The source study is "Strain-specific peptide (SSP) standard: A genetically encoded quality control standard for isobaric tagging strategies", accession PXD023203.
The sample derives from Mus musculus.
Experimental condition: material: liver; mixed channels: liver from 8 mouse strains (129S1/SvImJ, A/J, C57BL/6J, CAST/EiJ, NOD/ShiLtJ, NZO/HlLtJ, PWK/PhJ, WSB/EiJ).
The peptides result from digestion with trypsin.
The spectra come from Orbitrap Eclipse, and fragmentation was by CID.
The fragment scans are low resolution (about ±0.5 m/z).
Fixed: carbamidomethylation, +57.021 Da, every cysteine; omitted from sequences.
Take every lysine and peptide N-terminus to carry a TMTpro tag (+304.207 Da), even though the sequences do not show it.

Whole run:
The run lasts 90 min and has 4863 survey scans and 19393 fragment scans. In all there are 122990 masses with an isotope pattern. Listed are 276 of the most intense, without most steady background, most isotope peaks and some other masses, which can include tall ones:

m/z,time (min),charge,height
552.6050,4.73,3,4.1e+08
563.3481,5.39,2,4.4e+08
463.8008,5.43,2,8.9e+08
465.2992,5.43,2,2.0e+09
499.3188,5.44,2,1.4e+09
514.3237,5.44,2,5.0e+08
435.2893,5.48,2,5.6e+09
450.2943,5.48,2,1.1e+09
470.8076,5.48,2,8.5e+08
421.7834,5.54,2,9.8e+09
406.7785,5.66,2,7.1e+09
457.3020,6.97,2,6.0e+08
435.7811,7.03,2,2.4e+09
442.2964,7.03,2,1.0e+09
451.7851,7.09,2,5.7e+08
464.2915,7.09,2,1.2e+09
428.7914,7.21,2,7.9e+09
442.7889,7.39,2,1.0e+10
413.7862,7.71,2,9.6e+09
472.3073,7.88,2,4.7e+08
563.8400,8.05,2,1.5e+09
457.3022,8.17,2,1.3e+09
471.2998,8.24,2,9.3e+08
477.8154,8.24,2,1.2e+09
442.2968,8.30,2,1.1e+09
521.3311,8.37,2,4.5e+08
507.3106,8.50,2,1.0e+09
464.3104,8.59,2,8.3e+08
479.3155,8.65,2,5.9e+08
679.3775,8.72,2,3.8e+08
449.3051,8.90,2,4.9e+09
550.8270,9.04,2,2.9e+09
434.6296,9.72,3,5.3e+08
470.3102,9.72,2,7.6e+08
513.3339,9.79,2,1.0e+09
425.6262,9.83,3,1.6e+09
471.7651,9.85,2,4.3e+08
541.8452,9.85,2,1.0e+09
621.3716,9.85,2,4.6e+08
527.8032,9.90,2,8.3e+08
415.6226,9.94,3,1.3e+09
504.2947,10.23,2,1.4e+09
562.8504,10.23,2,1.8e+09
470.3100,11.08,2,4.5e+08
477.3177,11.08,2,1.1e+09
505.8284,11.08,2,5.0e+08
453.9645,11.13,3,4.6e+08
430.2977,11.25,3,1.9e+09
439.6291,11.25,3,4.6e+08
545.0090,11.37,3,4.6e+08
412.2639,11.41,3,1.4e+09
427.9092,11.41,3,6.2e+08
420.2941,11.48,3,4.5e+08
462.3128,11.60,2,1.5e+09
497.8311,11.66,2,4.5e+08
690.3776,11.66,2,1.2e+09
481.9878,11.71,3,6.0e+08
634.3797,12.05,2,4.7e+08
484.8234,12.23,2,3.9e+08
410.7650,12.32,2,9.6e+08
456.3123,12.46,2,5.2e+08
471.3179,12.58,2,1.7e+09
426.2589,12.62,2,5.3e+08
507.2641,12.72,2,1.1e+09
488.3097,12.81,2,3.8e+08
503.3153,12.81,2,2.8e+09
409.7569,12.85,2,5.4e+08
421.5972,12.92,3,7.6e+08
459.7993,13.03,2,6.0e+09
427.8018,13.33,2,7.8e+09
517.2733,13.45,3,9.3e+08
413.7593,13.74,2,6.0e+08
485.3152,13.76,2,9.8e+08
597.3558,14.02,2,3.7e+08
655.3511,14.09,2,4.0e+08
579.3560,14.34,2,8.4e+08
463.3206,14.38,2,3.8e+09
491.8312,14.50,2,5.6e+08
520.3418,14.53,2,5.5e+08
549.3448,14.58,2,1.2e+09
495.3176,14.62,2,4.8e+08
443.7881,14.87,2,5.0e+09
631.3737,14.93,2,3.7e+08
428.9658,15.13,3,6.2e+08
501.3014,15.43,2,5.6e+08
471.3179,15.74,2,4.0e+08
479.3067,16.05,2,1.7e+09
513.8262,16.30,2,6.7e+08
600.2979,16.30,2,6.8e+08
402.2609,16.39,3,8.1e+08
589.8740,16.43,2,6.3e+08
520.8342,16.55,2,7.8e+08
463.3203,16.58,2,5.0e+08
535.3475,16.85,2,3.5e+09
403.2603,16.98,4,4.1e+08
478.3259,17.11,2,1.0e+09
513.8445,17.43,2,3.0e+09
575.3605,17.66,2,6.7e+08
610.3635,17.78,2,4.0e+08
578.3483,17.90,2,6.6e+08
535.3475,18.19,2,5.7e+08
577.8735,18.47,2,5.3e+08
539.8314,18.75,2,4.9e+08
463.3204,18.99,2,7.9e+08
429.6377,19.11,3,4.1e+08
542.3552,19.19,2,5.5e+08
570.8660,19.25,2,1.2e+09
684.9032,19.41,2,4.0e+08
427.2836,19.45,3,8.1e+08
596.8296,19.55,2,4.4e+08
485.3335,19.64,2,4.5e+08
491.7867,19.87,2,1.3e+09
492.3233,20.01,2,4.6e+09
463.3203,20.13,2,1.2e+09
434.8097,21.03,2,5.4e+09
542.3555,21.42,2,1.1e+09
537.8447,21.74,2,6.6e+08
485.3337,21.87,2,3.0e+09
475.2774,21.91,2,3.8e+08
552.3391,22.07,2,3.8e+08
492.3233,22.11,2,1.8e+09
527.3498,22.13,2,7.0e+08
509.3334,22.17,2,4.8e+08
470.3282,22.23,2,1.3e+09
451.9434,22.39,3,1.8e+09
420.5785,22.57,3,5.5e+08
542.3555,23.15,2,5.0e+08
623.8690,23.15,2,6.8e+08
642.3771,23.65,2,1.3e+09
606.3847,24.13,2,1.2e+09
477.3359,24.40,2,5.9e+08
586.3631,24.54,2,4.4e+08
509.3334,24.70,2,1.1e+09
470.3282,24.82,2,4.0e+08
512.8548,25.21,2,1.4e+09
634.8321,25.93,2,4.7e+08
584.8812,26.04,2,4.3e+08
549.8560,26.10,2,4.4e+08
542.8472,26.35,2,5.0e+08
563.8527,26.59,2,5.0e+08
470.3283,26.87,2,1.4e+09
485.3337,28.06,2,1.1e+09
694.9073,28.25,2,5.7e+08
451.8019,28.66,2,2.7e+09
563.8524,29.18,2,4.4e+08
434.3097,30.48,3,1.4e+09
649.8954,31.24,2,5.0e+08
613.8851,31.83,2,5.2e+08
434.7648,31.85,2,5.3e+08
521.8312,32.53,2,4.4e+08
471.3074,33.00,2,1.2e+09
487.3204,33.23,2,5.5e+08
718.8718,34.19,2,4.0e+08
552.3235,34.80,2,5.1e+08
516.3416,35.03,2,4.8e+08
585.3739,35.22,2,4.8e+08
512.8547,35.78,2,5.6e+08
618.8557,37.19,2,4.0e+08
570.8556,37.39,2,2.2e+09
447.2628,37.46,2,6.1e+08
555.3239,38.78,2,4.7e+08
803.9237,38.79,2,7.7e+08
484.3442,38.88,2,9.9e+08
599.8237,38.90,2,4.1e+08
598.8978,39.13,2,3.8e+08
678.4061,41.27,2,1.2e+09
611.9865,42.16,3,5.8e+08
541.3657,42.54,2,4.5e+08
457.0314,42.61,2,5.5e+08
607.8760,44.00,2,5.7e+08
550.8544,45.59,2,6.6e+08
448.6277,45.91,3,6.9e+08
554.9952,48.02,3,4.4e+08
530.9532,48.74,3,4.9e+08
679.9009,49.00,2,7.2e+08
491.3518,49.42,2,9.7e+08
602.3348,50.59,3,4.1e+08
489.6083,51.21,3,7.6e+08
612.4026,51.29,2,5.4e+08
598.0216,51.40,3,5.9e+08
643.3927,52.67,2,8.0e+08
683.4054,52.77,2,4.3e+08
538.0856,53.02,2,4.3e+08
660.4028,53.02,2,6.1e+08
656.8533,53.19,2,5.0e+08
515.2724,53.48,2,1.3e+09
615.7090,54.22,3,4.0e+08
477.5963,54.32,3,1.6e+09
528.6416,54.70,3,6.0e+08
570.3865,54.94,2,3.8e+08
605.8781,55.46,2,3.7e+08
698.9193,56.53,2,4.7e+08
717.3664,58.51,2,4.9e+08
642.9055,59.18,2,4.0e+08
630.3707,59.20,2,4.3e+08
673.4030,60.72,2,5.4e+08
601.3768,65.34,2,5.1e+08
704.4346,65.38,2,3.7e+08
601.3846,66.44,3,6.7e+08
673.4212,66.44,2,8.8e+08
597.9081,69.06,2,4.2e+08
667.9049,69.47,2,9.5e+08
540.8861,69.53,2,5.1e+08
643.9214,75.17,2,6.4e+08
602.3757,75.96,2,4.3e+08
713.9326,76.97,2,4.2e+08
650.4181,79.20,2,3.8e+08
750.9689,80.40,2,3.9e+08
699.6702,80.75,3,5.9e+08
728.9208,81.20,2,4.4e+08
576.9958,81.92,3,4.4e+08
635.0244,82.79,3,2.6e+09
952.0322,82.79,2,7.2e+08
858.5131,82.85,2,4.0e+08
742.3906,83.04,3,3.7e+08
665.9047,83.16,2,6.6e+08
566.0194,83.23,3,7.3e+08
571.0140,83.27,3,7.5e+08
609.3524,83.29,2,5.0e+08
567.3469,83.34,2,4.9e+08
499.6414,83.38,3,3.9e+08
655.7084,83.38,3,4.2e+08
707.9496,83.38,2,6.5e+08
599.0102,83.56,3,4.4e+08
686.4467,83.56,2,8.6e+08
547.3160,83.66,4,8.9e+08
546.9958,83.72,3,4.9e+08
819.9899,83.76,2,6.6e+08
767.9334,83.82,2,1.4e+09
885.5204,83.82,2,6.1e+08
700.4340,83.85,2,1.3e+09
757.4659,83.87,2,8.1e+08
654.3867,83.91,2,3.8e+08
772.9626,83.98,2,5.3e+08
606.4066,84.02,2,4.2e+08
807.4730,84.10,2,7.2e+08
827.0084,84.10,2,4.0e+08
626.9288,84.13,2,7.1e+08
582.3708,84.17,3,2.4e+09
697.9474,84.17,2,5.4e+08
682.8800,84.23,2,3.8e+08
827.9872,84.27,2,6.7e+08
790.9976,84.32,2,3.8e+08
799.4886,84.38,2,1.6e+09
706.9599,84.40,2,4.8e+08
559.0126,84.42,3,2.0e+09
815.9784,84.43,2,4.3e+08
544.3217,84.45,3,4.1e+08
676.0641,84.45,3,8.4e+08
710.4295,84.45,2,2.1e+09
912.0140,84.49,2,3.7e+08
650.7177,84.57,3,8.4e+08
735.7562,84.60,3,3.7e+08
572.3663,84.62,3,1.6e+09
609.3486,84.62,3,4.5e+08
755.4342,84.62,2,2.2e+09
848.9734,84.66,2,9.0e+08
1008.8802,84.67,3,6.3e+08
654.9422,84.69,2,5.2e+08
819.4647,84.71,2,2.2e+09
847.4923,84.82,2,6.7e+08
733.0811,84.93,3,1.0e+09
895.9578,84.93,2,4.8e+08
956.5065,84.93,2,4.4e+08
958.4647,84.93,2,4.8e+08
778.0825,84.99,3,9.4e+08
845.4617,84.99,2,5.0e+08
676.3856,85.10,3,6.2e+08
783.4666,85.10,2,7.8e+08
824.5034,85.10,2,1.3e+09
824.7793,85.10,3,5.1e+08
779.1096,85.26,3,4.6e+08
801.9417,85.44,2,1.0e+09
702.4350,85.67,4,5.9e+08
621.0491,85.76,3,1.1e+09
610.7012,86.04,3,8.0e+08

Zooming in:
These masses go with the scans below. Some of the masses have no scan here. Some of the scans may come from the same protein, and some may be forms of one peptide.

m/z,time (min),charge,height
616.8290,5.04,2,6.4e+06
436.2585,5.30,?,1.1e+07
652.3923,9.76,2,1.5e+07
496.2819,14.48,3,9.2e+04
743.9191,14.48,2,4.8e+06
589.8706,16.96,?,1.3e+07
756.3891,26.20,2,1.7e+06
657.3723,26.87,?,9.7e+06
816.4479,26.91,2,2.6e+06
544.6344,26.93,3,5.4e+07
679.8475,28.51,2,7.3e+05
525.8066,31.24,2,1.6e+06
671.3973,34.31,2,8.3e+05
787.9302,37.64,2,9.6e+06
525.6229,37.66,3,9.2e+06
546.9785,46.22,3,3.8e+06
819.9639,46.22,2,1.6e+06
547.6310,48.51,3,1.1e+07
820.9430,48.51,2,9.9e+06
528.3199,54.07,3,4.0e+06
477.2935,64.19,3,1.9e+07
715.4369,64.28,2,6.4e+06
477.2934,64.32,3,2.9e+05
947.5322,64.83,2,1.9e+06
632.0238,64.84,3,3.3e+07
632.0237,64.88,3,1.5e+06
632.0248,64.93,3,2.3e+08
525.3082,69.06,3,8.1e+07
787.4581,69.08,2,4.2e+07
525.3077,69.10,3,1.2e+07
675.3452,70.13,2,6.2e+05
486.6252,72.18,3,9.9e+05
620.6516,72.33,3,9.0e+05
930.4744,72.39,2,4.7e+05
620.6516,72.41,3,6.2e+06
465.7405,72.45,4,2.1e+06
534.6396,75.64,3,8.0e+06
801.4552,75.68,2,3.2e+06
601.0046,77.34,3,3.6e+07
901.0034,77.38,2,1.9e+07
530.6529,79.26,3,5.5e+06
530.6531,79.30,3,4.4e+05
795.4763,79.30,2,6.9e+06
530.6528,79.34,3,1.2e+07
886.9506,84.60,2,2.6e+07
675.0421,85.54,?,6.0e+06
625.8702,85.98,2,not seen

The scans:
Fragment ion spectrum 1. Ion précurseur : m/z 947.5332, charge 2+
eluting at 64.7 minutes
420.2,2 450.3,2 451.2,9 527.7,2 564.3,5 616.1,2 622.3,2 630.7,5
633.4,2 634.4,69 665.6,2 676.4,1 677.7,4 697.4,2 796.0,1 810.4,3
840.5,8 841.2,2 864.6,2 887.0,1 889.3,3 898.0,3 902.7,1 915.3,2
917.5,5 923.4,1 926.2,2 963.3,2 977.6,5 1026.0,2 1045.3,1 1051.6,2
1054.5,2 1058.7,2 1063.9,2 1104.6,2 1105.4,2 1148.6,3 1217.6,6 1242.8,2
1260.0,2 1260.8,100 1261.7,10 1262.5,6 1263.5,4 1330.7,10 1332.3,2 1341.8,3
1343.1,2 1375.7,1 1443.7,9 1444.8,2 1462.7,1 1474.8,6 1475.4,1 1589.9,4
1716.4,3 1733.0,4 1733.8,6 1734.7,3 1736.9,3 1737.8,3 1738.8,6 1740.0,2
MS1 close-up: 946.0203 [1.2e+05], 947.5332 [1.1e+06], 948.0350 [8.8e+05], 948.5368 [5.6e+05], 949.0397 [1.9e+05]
Peptide matches:
- DVDPGEHYIIK | 99%
Peak identities: y8 (1260.8), b3 (634.4), y8 13C (1261.7), b9 (1330.7), y1 (451.2), b10 (1443.7), y4 (840.5), y10 (1474.8), b8 (1217.6), y2 (564.3), y5 (977.6), b6 (917.5), y3 (677.7), y8-H2O (1242.8), b7 (1054.5), b10 13C (1444.8), b1 (420.2)

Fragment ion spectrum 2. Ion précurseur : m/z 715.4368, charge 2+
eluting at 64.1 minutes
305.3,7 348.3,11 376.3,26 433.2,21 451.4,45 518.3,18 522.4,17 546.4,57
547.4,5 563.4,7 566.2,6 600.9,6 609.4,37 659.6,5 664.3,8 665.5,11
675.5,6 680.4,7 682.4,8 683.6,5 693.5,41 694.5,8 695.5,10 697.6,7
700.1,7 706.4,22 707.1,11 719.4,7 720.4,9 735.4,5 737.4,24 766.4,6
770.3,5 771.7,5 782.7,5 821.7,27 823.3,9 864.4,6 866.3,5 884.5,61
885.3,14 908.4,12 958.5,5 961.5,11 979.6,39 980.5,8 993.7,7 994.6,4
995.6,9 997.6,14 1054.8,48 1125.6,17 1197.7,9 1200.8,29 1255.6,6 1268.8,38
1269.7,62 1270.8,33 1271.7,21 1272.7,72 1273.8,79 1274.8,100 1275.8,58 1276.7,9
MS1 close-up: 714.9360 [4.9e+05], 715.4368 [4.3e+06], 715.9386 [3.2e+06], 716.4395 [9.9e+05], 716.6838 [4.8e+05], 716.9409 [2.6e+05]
Peptide matches:
- AGIFQSAK | 99%
Peak identities: y5 (884.5), b3 (546.4), y1 (451.4), b4 (693.5), b7 (979.6), y3 (609.4), b1 (376.3), y4 (737.4), precursor-H2O^2 (706.4), b2 (433.2), a3 (518.3), y2 (522.4), y5 13C (885.3), y6 (997.6), b6 (908.4), a1 (348.3), a4 (665.5), b7-H2O (961.5), y4-NH3 (720.4), b4 13C (694.5), b7 13C (980.5), y4-H2O (719.4), b4-H2O (675.5), b3 13C (547.4)

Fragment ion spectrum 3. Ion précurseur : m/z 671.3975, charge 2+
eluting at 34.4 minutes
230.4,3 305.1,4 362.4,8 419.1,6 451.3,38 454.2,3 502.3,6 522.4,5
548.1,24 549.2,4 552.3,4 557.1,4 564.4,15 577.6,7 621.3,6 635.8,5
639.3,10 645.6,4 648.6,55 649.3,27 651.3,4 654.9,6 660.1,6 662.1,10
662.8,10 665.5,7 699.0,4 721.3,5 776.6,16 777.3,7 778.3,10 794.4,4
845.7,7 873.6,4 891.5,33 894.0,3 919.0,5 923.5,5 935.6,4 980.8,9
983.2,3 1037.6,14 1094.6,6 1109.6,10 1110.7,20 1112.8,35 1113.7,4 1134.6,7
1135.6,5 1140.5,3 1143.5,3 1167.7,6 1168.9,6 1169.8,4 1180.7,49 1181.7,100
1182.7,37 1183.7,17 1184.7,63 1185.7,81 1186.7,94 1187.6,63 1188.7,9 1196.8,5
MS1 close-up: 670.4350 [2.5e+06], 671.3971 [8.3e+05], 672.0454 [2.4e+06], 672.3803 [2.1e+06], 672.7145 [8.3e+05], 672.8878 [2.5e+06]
Peptide matches:
- GGETT[Formyl]LK | 50%
- GGET[Formyl]TLK | 40%
Same sequence; the site is what is uncertain.
Peak identities (first sequence): y1 (451.3), b6 (891.5), b3 (548.1), y4-H2O (776.6), y2 (564.4), precursor-H2O^2 (662.1), b5 (778.3), y6 (980.8), b1 (362.4), b2 (419.1), y5 (923.5), y4 (794.4), b3 13C (549.2), b6-H2O (873.6)

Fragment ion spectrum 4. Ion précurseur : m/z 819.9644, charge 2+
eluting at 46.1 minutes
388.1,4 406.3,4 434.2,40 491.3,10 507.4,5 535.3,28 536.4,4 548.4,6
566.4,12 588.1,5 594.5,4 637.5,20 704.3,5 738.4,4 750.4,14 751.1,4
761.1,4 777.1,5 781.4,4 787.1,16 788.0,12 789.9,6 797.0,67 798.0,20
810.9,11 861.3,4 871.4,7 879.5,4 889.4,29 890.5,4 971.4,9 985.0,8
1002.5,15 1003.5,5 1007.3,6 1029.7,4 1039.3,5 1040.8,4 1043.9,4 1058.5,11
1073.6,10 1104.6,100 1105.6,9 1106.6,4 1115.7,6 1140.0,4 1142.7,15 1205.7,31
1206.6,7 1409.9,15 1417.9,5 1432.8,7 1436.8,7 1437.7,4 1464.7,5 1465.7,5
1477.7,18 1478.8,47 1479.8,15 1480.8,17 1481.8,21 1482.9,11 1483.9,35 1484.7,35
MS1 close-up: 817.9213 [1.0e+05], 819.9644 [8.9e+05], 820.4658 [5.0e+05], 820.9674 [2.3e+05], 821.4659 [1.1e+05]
Peptide matches:
- ETPQEIAS[Formyl]K | 90%
Peak identities: y7 (1104.6), b1 (434.2), y8 (1205.7), b5 (889.4), b2 (535.3), y3 (637.5), b6 (1002.5), y4 (750.4), y2 (566.4), precursor-H2O^2 (810.9), b7 (1073.6), y7 13C (1105.6), y8 13C (1206.6), b5-H2O (871.4), y2-H2O (548.4), b6 13C (1003.5), a2 (507.4), b5 13C (890.5), b2 13C (536.4), y5 (879.5), a1 (406.3)

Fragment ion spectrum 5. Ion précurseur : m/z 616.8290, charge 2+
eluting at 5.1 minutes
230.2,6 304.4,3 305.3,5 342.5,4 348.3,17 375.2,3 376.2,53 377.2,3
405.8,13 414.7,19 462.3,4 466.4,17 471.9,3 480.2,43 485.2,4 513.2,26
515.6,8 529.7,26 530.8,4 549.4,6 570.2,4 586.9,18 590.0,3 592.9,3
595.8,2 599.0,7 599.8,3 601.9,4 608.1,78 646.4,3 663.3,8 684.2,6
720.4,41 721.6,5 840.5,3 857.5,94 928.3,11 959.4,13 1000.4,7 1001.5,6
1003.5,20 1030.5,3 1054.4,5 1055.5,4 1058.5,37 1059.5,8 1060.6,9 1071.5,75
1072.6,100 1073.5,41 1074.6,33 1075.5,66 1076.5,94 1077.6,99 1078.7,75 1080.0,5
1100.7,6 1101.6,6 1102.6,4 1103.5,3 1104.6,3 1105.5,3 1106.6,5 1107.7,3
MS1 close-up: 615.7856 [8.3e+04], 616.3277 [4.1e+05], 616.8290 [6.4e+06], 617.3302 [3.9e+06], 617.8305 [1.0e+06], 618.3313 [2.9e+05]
Peptide matches:
- AHGNSGMVR | 99%
Peak identities: y8 (857.5), precursor-H2O^2 (608.1), b1 (376.2), b7^2 (480.2), y7 (720.4), b8 (1058.5), b2 (513.2), b8^2 (529.7), b6^2 (414.7), a1 (348.3), b6-H2O^2 (405.8), b7 (959.4), b8 13C (1059.5), y6 (663.3), y5 (549.4), b4 (684.2), b3 (570.2), a2 (485.2), y4 (462.3), b1 13C (377.2), a8 (1030.5)

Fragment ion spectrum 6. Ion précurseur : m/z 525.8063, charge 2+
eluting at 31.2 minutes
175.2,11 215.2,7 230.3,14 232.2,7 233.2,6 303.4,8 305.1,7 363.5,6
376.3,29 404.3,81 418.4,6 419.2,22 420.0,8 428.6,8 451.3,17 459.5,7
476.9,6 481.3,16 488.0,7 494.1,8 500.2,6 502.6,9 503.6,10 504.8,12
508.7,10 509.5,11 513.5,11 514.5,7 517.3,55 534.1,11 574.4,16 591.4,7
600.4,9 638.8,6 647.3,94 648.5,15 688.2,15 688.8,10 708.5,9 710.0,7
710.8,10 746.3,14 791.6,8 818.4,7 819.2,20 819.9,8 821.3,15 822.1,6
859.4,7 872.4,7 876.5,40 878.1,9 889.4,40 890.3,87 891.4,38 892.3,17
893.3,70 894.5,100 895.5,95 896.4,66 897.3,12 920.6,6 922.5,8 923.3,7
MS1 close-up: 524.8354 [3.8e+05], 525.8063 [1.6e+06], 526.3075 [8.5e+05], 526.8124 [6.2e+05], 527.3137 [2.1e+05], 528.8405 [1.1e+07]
Peptide matches:
- VIGNMGR | 99%
Peak identities: y6 (647.3), b1 (404.3), b6 (876.5), a1 (376.3), b3 (574.4), y6 13C (648.5), y1 (175.2), y5 (534.1), y2-NH3 (215.2), y2 (232.2)

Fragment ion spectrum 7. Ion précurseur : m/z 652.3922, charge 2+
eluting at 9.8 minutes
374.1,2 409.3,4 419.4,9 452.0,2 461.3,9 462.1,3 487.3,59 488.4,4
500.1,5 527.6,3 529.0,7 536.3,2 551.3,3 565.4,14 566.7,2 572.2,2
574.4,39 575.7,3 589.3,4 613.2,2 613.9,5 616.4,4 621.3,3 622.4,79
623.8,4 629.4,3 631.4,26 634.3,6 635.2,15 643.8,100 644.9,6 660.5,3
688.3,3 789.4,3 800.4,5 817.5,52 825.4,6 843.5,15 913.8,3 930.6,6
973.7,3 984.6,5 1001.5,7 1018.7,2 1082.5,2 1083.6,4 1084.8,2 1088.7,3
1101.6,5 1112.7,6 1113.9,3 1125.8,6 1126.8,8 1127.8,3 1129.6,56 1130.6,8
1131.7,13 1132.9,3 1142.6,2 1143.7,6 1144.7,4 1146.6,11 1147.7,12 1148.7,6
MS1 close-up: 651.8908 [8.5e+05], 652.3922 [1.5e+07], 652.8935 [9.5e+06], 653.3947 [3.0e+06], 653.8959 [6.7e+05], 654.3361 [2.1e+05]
Peptide matches:
- RQVEIAQR | 99%
Peak identities: precursor-H2O^2 (643.8), y4 (487.3), b7 (1129.6), b4 (817.5), y7 (843.5), b7^2 (565.4), b1 (461.3), b7 13C (1130.6), b6 (1001.5), b5 (930.6), y7-H2O (825.4), a7 (1101.6), b4-NH3 (800.4), b6-NH3 (984.6), b2 (589.3), y4 13C (488.4), y5 (616.4), a3 (660.5), b1 13C (462.1)

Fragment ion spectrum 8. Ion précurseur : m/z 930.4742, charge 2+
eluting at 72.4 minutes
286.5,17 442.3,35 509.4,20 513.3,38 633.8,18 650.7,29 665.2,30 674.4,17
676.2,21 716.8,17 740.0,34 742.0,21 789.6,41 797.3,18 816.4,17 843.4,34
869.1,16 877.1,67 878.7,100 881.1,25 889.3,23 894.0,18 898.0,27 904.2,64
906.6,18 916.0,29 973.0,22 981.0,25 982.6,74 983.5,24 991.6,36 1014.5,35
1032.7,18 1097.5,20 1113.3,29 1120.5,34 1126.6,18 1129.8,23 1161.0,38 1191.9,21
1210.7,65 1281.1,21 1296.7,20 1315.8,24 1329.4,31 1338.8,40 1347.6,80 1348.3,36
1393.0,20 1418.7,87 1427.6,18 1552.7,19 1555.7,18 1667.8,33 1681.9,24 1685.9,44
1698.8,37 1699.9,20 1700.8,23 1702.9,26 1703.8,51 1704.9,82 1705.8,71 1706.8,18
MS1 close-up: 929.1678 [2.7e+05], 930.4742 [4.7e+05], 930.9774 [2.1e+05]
Peptide matches:
- HAHLDIEAFTMDR | 99%
Peak identities: b5 (878.7), y12 (1418.7), y11 (1347.6), y8 (982.6), y10 (1210.7), b12 (1685.9), b9 (1338.8), b2 (513.3), b6 (991.6), b1 (442.3), b7 (1120.5), b12^2 (843.4), b12-H2O (1667.8), y8 13C (983.5), b8 (1191.9), y9 (1097.5), b11-H2O (1552.7), y11^2 (674.4)

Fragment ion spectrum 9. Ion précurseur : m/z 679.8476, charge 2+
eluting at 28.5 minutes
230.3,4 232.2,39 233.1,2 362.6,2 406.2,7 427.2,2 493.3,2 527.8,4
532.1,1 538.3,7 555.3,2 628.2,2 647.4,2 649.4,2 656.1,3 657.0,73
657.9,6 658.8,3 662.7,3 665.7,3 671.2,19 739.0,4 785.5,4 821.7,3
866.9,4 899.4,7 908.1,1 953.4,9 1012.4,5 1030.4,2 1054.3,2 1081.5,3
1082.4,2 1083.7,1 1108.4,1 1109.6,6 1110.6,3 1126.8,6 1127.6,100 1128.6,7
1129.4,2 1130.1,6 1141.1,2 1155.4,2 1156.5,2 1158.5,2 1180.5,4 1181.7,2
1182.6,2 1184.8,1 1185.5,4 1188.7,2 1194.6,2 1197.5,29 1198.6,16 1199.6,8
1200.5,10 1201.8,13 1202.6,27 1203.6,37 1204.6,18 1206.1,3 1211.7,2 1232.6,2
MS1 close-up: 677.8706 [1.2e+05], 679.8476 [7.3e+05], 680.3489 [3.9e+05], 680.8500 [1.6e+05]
Peptide matches:
- TSYT[Formyl]NLDGR | 85%
Peak identities: b7 (1127.6), y2 (232.2), y8 (953.4), b7 13C (1128.6), b5 (899.4), b1 (406.2), b7-H2O (1109.6), b6 (1012.4), b4 (785.5), a3 (628.2)

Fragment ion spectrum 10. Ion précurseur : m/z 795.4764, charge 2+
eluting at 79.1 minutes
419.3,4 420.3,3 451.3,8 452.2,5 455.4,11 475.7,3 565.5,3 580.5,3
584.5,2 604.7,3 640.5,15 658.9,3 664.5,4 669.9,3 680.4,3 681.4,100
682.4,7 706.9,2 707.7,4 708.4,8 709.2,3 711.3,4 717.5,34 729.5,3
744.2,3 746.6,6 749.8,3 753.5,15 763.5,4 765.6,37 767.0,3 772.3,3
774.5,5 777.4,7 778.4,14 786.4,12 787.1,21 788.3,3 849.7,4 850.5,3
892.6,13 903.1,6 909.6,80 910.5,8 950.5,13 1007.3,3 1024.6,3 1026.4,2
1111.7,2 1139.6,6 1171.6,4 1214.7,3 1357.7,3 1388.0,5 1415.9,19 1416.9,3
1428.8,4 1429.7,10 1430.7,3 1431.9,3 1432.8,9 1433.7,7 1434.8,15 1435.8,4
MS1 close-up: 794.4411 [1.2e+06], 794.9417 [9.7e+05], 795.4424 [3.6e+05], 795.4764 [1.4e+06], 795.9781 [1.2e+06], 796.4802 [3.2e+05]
Peptide matches:
- NFDLRPGVIVR | 98%
Peak identities: b3 (681.4), y8 (909.6), b10 (1415.9), y6 (640.5), y8-NH3 (892.6), b5 (950.5), precursor-H2O^2 (786.4), y8^2 (455.4), y8 13C (910.5), b3 13C (682.4), b4-NH3 (777.4), y10 (1171.6), b3-NH3 (664.5), b1 (419.3), b10 13C (1416.9), y9 (1024.6)

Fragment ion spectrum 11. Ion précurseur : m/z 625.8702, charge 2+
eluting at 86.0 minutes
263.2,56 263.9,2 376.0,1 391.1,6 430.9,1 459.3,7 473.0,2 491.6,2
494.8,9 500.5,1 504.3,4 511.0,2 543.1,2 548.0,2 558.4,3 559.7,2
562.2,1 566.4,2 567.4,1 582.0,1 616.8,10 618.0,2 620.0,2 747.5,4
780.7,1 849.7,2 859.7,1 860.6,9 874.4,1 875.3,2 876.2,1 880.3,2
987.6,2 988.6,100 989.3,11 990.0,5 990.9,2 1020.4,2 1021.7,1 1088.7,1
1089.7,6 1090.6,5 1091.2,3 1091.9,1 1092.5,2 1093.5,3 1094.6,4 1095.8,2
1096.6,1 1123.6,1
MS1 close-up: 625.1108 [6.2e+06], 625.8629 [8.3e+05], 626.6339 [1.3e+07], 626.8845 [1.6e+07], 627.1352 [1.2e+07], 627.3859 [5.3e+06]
Peptide matches:
- SLEIIGAPF | 95%
Peak identities: b7 (988.6), y2 (263.2), precursor-H2O^2 (616.8), b5 (860.6), y4 (391.1), b4 (747.5), y5 (504.3)

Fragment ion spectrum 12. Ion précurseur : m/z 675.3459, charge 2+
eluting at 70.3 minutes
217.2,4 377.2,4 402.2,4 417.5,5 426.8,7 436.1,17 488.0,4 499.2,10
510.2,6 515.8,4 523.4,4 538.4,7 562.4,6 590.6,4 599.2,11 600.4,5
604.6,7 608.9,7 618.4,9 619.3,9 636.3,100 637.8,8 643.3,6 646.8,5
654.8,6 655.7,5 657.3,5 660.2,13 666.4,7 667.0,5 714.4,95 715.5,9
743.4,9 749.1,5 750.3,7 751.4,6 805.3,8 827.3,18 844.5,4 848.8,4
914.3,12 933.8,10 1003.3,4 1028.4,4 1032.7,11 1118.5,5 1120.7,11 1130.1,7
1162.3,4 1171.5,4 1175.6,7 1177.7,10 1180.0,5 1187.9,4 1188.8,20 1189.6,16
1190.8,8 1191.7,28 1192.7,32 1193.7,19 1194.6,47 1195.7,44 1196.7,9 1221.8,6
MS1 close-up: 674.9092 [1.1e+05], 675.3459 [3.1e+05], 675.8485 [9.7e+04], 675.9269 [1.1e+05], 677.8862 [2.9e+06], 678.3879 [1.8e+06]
Peptide matches:
- MYDINSFR | 99%
Peak identities: y5 (636.3), b3 (714.4), b4 (827.3), b1 (436.1), y7 (914.3), b2 (599.2), y5-H2O (618.4), b3 13C (715.5), b7 (1175.6), precursor-H2O^2 (666.4), b2 13C (600.4), b6 (1028.4)

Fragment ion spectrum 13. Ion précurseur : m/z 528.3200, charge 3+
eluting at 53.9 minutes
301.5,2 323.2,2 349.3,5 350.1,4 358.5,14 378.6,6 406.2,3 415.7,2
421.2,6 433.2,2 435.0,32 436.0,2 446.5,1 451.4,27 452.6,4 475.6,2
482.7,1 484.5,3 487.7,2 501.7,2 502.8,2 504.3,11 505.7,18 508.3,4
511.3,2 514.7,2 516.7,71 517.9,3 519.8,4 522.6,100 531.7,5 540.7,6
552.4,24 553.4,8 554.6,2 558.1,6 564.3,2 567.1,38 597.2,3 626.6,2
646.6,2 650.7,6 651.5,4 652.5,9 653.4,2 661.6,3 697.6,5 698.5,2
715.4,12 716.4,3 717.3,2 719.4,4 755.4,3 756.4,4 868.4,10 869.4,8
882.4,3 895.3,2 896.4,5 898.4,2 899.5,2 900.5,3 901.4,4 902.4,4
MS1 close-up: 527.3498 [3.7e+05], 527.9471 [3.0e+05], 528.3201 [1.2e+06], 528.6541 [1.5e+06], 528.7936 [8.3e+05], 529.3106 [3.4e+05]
Peptide matches:
- QAPPGLYTK | 99%
Peak identities: precursor-H2O^3 (522.6), b7^2 (516.7), b8^2 (567.1), b6^2 (435.0), y1 (451.4), y2 (552.4), y3^2 (358.5), y3 (715.4), b2 (504.3), b6 (868.4), y2 13C (553.4), y1 13C (452.6), b5 (755.4), y3 13C (716.4)

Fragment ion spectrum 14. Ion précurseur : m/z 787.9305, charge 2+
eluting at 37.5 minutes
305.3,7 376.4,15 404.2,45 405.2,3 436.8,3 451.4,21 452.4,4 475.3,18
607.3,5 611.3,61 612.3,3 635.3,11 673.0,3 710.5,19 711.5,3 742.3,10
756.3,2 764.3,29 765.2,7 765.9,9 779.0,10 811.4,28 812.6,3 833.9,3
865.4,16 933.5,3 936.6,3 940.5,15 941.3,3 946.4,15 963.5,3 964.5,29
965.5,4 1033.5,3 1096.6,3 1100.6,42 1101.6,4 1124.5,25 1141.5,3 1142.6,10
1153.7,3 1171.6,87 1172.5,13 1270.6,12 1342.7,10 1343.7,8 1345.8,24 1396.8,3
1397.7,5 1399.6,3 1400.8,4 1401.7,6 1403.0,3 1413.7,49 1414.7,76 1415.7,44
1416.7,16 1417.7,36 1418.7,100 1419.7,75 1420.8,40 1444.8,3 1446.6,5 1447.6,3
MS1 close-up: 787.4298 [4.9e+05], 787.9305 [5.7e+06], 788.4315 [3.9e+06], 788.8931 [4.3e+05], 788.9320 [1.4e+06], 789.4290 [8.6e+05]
Peptide matches:
- VACETVCK | 99%
Peak identities: y7 (1171.6), y2 (611.3), b1 (404.2), y6 (1100.6), b4 (764.3), b6 (964.5), y4 (811.4), b7 (1124.5), y1 (451.4), y3 (710.5), b2 (475.3), b5 (865.4), b6-H2O (946.4), a1 (376.4), y5 (940.5), y7 13C (1172.5), b3 (635.3), precursor-H2O^2 (779.0), b4 13C (765.2), a3 (607.3), y6 13C (1101.6), y1 13C (452.4), b6 13C (965.5), y3 13C (711.5), b1 13C (405.2), y4 13C (812.6), y2 13C (612.3), a7 (1096.6), y7-H2O (1153.7)

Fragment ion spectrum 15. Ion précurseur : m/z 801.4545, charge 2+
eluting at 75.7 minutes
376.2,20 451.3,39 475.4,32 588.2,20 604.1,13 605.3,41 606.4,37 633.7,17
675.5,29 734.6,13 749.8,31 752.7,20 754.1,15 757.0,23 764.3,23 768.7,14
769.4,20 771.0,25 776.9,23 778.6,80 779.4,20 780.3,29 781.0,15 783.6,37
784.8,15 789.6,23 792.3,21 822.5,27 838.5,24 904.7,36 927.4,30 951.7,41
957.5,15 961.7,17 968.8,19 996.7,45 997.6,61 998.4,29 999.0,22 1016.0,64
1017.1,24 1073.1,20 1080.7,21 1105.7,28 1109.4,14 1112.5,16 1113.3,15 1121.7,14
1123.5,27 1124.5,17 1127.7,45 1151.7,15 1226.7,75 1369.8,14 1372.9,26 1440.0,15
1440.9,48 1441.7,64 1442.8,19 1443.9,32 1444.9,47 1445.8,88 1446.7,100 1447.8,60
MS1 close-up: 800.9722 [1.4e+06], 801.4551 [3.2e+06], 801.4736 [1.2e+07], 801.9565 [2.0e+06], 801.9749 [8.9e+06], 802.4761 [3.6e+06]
Peptide matches:
- AVEAFET[Formyl]AK | 90%
Peak identities: y8 (1226.7), y7 (1127.7), b6 (951.7), y1 (451.3), b2 (475.4), y5 (927.4), y4 (780.3), b4 (675.5), y6 (998.4), b5 (822.5), b7 (1080.7), b1 (376.2), b8 (1151.7)

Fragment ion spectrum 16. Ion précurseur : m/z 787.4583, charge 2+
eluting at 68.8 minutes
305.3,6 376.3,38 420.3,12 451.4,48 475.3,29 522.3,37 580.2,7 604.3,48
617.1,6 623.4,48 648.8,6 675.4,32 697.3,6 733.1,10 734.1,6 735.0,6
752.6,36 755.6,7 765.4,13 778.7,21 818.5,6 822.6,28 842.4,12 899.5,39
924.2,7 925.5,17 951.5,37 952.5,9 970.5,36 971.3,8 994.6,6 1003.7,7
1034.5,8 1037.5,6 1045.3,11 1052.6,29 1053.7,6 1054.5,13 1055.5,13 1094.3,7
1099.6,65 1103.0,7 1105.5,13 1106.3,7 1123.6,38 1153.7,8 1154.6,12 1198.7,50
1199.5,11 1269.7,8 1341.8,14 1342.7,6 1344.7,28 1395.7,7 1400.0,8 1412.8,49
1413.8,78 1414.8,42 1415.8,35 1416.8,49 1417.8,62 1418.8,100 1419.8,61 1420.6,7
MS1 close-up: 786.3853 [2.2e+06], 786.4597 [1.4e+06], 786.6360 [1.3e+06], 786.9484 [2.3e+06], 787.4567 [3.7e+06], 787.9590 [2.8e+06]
Relative to scan 15, this peptide measures about 27.99 Da lighter. The peaks in common include scan 15's b1, b2, b4, b5, b6 and y1. Shifted by that mass: scan 15's b7 to 1052.6, b8 to 1123.6, y4 to 752.6, y5 to 899.5, y6 to 970.5.
Peptide matches:
- AVEAFETAK | 99%
Peak identities: y7 (1099.6), y8 (1198.7), b3 (604.3), y1 (451.4), y3 (623.4), y5 (899.5), b8 (1123.6), b1 (376.3), y2 (522.3), b6 (951.5), y4 (752.6), y6 (970.5), b4 (675.4), b2 (475.3), b7 (1052.6), b5 (822.6), precursor-H2O^2 (778.7), b8-H2O (1105.5), y8 13C (1199.5), b6 13C (952.5), b7-H2O (1034.5), b8-H2O 13C (1106.3), b7 13C (1053.7)

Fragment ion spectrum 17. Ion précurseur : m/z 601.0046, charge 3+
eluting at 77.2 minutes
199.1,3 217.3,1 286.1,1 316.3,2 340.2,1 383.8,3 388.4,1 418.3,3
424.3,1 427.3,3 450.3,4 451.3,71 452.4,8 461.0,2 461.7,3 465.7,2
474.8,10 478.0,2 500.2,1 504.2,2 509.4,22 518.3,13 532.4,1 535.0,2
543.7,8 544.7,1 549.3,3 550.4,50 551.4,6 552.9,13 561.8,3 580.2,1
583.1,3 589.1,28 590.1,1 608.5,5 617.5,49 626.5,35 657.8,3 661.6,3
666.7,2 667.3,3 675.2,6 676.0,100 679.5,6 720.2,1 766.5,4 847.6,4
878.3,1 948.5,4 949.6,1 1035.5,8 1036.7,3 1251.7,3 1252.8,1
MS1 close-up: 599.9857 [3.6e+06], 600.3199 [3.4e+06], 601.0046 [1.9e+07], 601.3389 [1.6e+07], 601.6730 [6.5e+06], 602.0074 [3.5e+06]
Peptide matches:
- LWDQTSSEVK | 99%
Peak identities: b9^2 (676.0), y1 (451.3), y2 (550.4), b8-H2O^2 (617.5), b8^2 (626.5), b6-H2O^2 (509.4), b6^2 (518.3), b7-H2O^2 (552.9), b5^2 (474.8), y1 13C (452.4), b6 (1035.5), y2 13C (551.4), y3 (679.5), b4 (847.6), b5 (948.5), y4 (766.5), b7^2 (561.8), b6 13C (1036.7), y4^2 (383.8), b8 (1251.7), y5^2 (427.3), b1 (418.3), b5-H2O^2 (465.7), b8 13C (1252.8), b5 13C (949.6)

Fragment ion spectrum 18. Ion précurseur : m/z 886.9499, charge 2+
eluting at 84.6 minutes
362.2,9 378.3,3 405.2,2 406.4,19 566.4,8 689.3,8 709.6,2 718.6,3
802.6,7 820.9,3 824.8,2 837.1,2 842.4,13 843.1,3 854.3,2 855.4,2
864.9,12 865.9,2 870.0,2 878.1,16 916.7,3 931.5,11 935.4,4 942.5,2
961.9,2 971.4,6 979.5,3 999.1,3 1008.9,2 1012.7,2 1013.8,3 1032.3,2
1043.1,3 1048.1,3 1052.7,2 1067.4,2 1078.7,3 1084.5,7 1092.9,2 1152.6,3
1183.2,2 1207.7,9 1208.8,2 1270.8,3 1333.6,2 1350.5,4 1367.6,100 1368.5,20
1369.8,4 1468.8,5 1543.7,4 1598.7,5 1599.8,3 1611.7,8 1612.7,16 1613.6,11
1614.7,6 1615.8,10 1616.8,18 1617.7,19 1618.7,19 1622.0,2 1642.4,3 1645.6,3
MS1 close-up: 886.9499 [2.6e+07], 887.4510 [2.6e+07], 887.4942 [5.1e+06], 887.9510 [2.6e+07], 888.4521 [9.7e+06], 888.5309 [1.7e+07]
Peptide matches:
- TPWIEFENNYR | 99%
Peak identities: y10 (1367.6), y10 13C (1368.5), b1 (406.4), precursor-H2O^2 (878.1), y6 (842.4), b5 (931.5), b7 (1207.7), b3 (689.3), y4 (566.4), y8 (1084.5), b4 (802.6), y7 (971.4), b10 (1598.7), y10-NH3 (1350.5), b6 (1078.7), b10 13C (1599.8), y9 (1270.8), a1 (378.3), y8-NH3 (1067.4), b7 13C (1208.8)

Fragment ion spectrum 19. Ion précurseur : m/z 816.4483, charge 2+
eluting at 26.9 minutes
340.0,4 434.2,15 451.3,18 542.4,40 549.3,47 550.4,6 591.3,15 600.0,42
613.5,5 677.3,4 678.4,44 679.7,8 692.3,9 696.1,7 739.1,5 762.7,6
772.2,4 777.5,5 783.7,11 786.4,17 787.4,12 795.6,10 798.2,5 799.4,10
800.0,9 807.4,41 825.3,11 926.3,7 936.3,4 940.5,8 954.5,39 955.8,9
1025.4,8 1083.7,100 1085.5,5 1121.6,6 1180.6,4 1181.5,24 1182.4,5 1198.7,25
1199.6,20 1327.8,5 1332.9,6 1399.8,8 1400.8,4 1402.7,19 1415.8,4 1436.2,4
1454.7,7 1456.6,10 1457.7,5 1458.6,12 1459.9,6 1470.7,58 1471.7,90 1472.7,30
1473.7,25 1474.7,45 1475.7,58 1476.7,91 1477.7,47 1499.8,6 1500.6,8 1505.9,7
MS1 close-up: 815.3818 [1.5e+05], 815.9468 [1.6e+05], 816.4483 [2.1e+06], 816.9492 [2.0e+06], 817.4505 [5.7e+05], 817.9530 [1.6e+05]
Peptide matches:
- EDFEEARK | 99%
Peak identities: y6 (1083.7), b2 (549.3), y3 (678.4), y7^2 (600.0), y6^2 (542.4), b5 (954.5), y7 (1198.7), b7 (1181.5), y7 13C (1199.6), y1 (451.3), b1 (434.2), b4 (825.3), b6 (1025.4), a5 (926.3), b2 13C (550.4), b7 13C (1182.4), y7-H2O (1180.6)

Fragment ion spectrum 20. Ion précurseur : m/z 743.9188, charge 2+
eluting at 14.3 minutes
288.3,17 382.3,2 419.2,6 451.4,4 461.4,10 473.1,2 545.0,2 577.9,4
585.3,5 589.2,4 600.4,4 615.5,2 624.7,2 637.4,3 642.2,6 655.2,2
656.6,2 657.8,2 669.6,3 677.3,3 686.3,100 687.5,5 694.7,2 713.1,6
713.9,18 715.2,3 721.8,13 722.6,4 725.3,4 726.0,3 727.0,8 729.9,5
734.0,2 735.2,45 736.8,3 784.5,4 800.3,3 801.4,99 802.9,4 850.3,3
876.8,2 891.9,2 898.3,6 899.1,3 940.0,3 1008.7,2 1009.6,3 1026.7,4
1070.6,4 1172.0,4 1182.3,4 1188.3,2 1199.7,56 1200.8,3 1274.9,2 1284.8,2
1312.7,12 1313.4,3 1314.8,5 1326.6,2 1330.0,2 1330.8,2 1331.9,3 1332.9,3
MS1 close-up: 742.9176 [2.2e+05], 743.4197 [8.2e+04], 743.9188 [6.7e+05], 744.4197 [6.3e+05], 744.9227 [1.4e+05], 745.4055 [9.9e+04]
Peptide matches:
- RQPDTPAELR | 99%
Peak identities: y6 or b3 (686.3), y7 or b4 (801.4), b8 (1199.7), precursor-H2O^2 (735.2), y2 (288.3), b9 (1312.7), b1 (461.4), y8 (898.3), y5 (585.3), b7 (1070.6), b8 13C (1200.8), y8 13C (899.1)

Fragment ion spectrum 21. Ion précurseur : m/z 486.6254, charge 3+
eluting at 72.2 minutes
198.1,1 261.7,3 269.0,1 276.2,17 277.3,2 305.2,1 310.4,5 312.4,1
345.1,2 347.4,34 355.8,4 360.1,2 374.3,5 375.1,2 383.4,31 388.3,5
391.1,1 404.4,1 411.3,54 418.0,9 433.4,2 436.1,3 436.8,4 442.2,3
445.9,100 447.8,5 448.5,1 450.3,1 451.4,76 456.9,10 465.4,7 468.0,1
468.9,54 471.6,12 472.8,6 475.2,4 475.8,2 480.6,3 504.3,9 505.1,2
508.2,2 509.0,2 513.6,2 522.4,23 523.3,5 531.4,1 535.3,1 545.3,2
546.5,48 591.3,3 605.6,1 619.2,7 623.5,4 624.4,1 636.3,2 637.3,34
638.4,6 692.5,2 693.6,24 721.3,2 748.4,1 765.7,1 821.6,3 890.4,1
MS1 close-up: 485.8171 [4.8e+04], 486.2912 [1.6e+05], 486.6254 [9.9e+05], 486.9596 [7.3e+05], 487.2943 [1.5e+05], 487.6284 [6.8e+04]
Against scan 2, the neutral mass is about 28.00 Da heavier. The peaks in common include scan 2's b3, b4, y1 and y2. Moved by the same mass: scan 2's y3 to 637.3.
Peptide matches:
- AGIFQS[Formyl]AK | 90%
Peak identities: y1 (451.4), b5^2 (411.3), b6^2 (468.9), b3 (546.5), y3 (637.3), b4^2 (347.4), y4^2 (383.4), b4 (693.6), y2 (522.4), y5^2 (456.9), y3 13C (638.4), y2 13C (523.3), b5 (821.6)

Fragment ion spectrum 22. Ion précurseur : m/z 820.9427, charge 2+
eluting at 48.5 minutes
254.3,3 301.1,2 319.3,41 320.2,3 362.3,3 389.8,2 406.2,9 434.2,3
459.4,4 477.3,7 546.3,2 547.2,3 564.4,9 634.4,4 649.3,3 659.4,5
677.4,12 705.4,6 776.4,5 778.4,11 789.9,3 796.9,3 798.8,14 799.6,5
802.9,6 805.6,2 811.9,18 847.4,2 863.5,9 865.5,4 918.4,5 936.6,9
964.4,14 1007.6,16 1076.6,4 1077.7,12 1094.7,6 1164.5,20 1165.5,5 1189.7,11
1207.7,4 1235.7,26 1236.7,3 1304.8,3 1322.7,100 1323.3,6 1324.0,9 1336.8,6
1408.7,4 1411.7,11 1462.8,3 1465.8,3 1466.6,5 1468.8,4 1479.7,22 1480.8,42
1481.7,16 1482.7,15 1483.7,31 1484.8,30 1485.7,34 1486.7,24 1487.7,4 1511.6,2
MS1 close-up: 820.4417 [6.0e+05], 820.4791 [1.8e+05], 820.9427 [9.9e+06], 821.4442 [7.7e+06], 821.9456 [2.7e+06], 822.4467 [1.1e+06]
Peptide matches:
- TASLTSAASIDGSR | 99%
Peak identities: b11 (1322.7), y3 (319.3), y13 (1235.7), y12 (1164.5), precursor-H2O^2 (811.9), b8 (1007.6), y10 (964.4), y11 (1077.7), b4 (677.4), b5 (778.4), b10-H2O (1189.7), b3 (564.4), b7 (936.6), y9 (863.5), b1 (406.2), b2 (477.3), b9 (1094.7), y7 (705.4), y8 (776.4), b7-H2O (918.4), b13 (1466.6), y12 13C (1165.5), b4-H2O (659.4), b9-H2O (1076.6), b10 (1207.7), b6 (865.5), b2-H2O (459.4), y6 (634.4), y13 13C (1236.7), y5 (547.2), b11-H2O (1304.8), a4 (649.3), y4 (434.2), b3-H2O (546.3), b6-H2O (847.4), y3-H2O (301.1)

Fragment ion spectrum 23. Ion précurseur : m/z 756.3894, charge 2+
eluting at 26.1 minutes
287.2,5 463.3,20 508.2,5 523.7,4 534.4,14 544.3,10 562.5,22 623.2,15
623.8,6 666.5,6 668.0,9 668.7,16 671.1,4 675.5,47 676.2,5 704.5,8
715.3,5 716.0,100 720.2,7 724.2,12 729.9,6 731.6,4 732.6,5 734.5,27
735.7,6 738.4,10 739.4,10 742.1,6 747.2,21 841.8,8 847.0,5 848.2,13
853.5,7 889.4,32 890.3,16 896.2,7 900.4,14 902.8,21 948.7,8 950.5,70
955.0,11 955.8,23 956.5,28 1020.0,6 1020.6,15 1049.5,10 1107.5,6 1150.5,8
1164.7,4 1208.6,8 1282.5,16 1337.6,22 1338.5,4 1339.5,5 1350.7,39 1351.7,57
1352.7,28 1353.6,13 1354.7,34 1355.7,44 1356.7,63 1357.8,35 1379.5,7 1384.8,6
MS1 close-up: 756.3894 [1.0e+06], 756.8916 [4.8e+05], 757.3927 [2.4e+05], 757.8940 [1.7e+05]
Peptide matches:
- GTVPTEMSTER | 99%
Peak identities: y8 (950.5), b6 (889.4), b3 (562.5), b10 (1337.6), precursor-H2O^2 (747.2), b2 (463.3), b6 13C (890.3), b7 (1020.6), y5 (623.2), a3 (534.4), y9 (1049.5), b3-H2O (544.3), b9 (1208.6), y10 (1150.5), y7 (853.5), b8 (1107.5), a5 (732.6), y2-NH3 (287.2), b10 13C (1338.5)

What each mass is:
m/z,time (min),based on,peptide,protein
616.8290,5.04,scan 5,AHGNSGMVR,Rpl35a
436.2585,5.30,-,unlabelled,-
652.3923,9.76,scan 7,RQVEIAQR,Ass1
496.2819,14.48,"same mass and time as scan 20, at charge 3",RQPDTPAELR,Gstz1
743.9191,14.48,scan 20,RQPDTPAELR,Gstz1
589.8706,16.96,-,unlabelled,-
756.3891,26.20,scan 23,GTVPTEMSTER,Apob
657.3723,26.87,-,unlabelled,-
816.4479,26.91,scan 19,EDFEEARK,Ass1
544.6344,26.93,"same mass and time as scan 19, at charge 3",EDFEEARK,Ass1
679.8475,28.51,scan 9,TSYT[Formyl]NLDGR,Urah
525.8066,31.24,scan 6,VIGNMGR,Apob
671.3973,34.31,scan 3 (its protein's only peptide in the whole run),GGETT[Formyl]LK (site uncertain),Ndrg2 (rests on one peptide)
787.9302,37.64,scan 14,VACETVCK,Mat1a
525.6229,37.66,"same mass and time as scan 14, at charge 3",VACETVCK,Mat1a
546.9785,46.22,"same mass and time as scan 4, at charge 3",ETPQEIAS[Formyl]K,Sord
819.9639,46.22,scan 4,ETPQEIAS[Formyl]K,Sord
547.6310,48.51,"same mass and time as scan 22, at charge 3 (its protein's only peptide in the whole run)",TASLTSAASIDGSR,Ndrg2 (rests on one peptide)
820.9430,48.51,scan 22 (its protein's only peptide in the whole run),TASLTSAASIDGSR,Ndrg2 (rests on one peptide)
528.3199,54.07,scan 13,QAPPGLYTK,Ass1
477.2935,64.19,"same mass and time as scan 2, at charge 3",AGIFQSAK,Cox6c
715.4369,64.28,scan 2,AGIFQSAK,Cox6c
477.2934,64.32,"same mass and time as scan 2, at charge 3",AGIFQSAK,Cox6c
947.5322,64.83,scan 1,DVDPGEHYIIK,Arg1
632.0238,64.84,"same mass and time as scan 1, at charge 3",DVDPGEHYIIK,Arg1
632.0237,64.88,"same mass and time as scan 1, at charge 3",DVDPGEHYIIK,Arg1
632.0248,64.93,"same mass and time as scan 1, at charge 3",DVDPGEHYIIK,Arg1
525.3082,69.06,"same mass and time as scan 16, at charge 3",AVEAFETAK,Sord
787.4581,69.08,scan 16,AVEAFETAK,Sord
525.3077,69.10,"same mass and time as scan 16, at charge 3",AVEAFETAK,Sord
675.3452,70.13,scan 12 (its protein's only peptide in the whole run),MYDINSFR,Slco1a4 (rests on one peptide)
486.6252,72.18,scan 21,AGIFQS[Formyl]AK,Cox6c
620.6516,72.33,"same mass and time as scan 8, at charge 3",HAHLDIEAFTMDR,Ass1
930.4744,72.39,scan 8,HAHLDIEAFTMDR,Ass1
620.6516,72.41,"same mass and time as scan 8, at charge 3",HAHLDIEAFTMDR,Ass1
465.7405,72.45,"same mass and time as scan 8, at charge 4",HAHLDIEAFTMDR,Ass1
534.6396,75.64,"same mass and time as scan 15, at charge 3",AVEAFET[Formyl]AK,Sord
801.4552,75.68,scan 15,AVEAFET[Formyl]AK,Sord
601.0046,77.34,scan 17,LWDQTSSEVK,Rdh7
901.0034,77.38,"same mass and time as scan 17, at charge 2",LWDQTSSEVK,Rdh7
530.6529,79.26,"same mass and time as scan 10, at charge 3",NFDLRPGVIVR,Mat1a (or a close relative)
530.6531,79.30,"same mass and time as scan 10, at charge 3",NFDLRPGVIVR,Mat1a (or a close relative)
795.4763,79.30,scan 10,NFDLRPGVIVR,Mat1a (or a close relative)
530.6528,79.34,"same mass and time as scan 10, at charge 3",NFDLRPGVIVR,Mat1a (or a close relative)
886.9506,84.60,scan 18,TPWIEFENNYR,Sult2a8
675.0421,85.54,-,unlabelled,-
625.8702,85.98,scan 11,SLEIIGAPF,Arg1

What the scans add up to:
- Scans 1 and 11: 2 peptides of Arginase-1 (Arg1, Q61176). These scans cover residues 7-15 and 181-191 of its 323 residues.
- Scans 3 and 22: 2 peptides of Protein NDRG2 (Ndrg2, Q9QYG0). These scans cover residues 248-254 and 330-343 of its 371 residues.
- Scans 4, 15 and 16: 2 peptides of Sorbitol dehydrogenase (Sord, Q64442). These scans cover residues 227-235 and 331-339 of its 357 residues.
- Scans 6 and 23: 2 peptides of Apolipoprotein B-100 (Apob, E9Q414). These scans cover residues 197-207 and 491-497 of its 4505 residues.
- Scans 7, 8, 13 and 19: 4 peptides of Argininosuccinate synthase (Ass1, P16460). These scans cover residues 42-49, 101-108, 201-209 and 292-304 of its 412 residues.
- Scans 10 and 14: 2 peptides of S-adenosylmethionine synthase isoform type-1 (Mat1a, Q91X83). These scans cover residues 55-62 and 353-363 of its 396 residues. 1 of the peptides could also come from a close relative.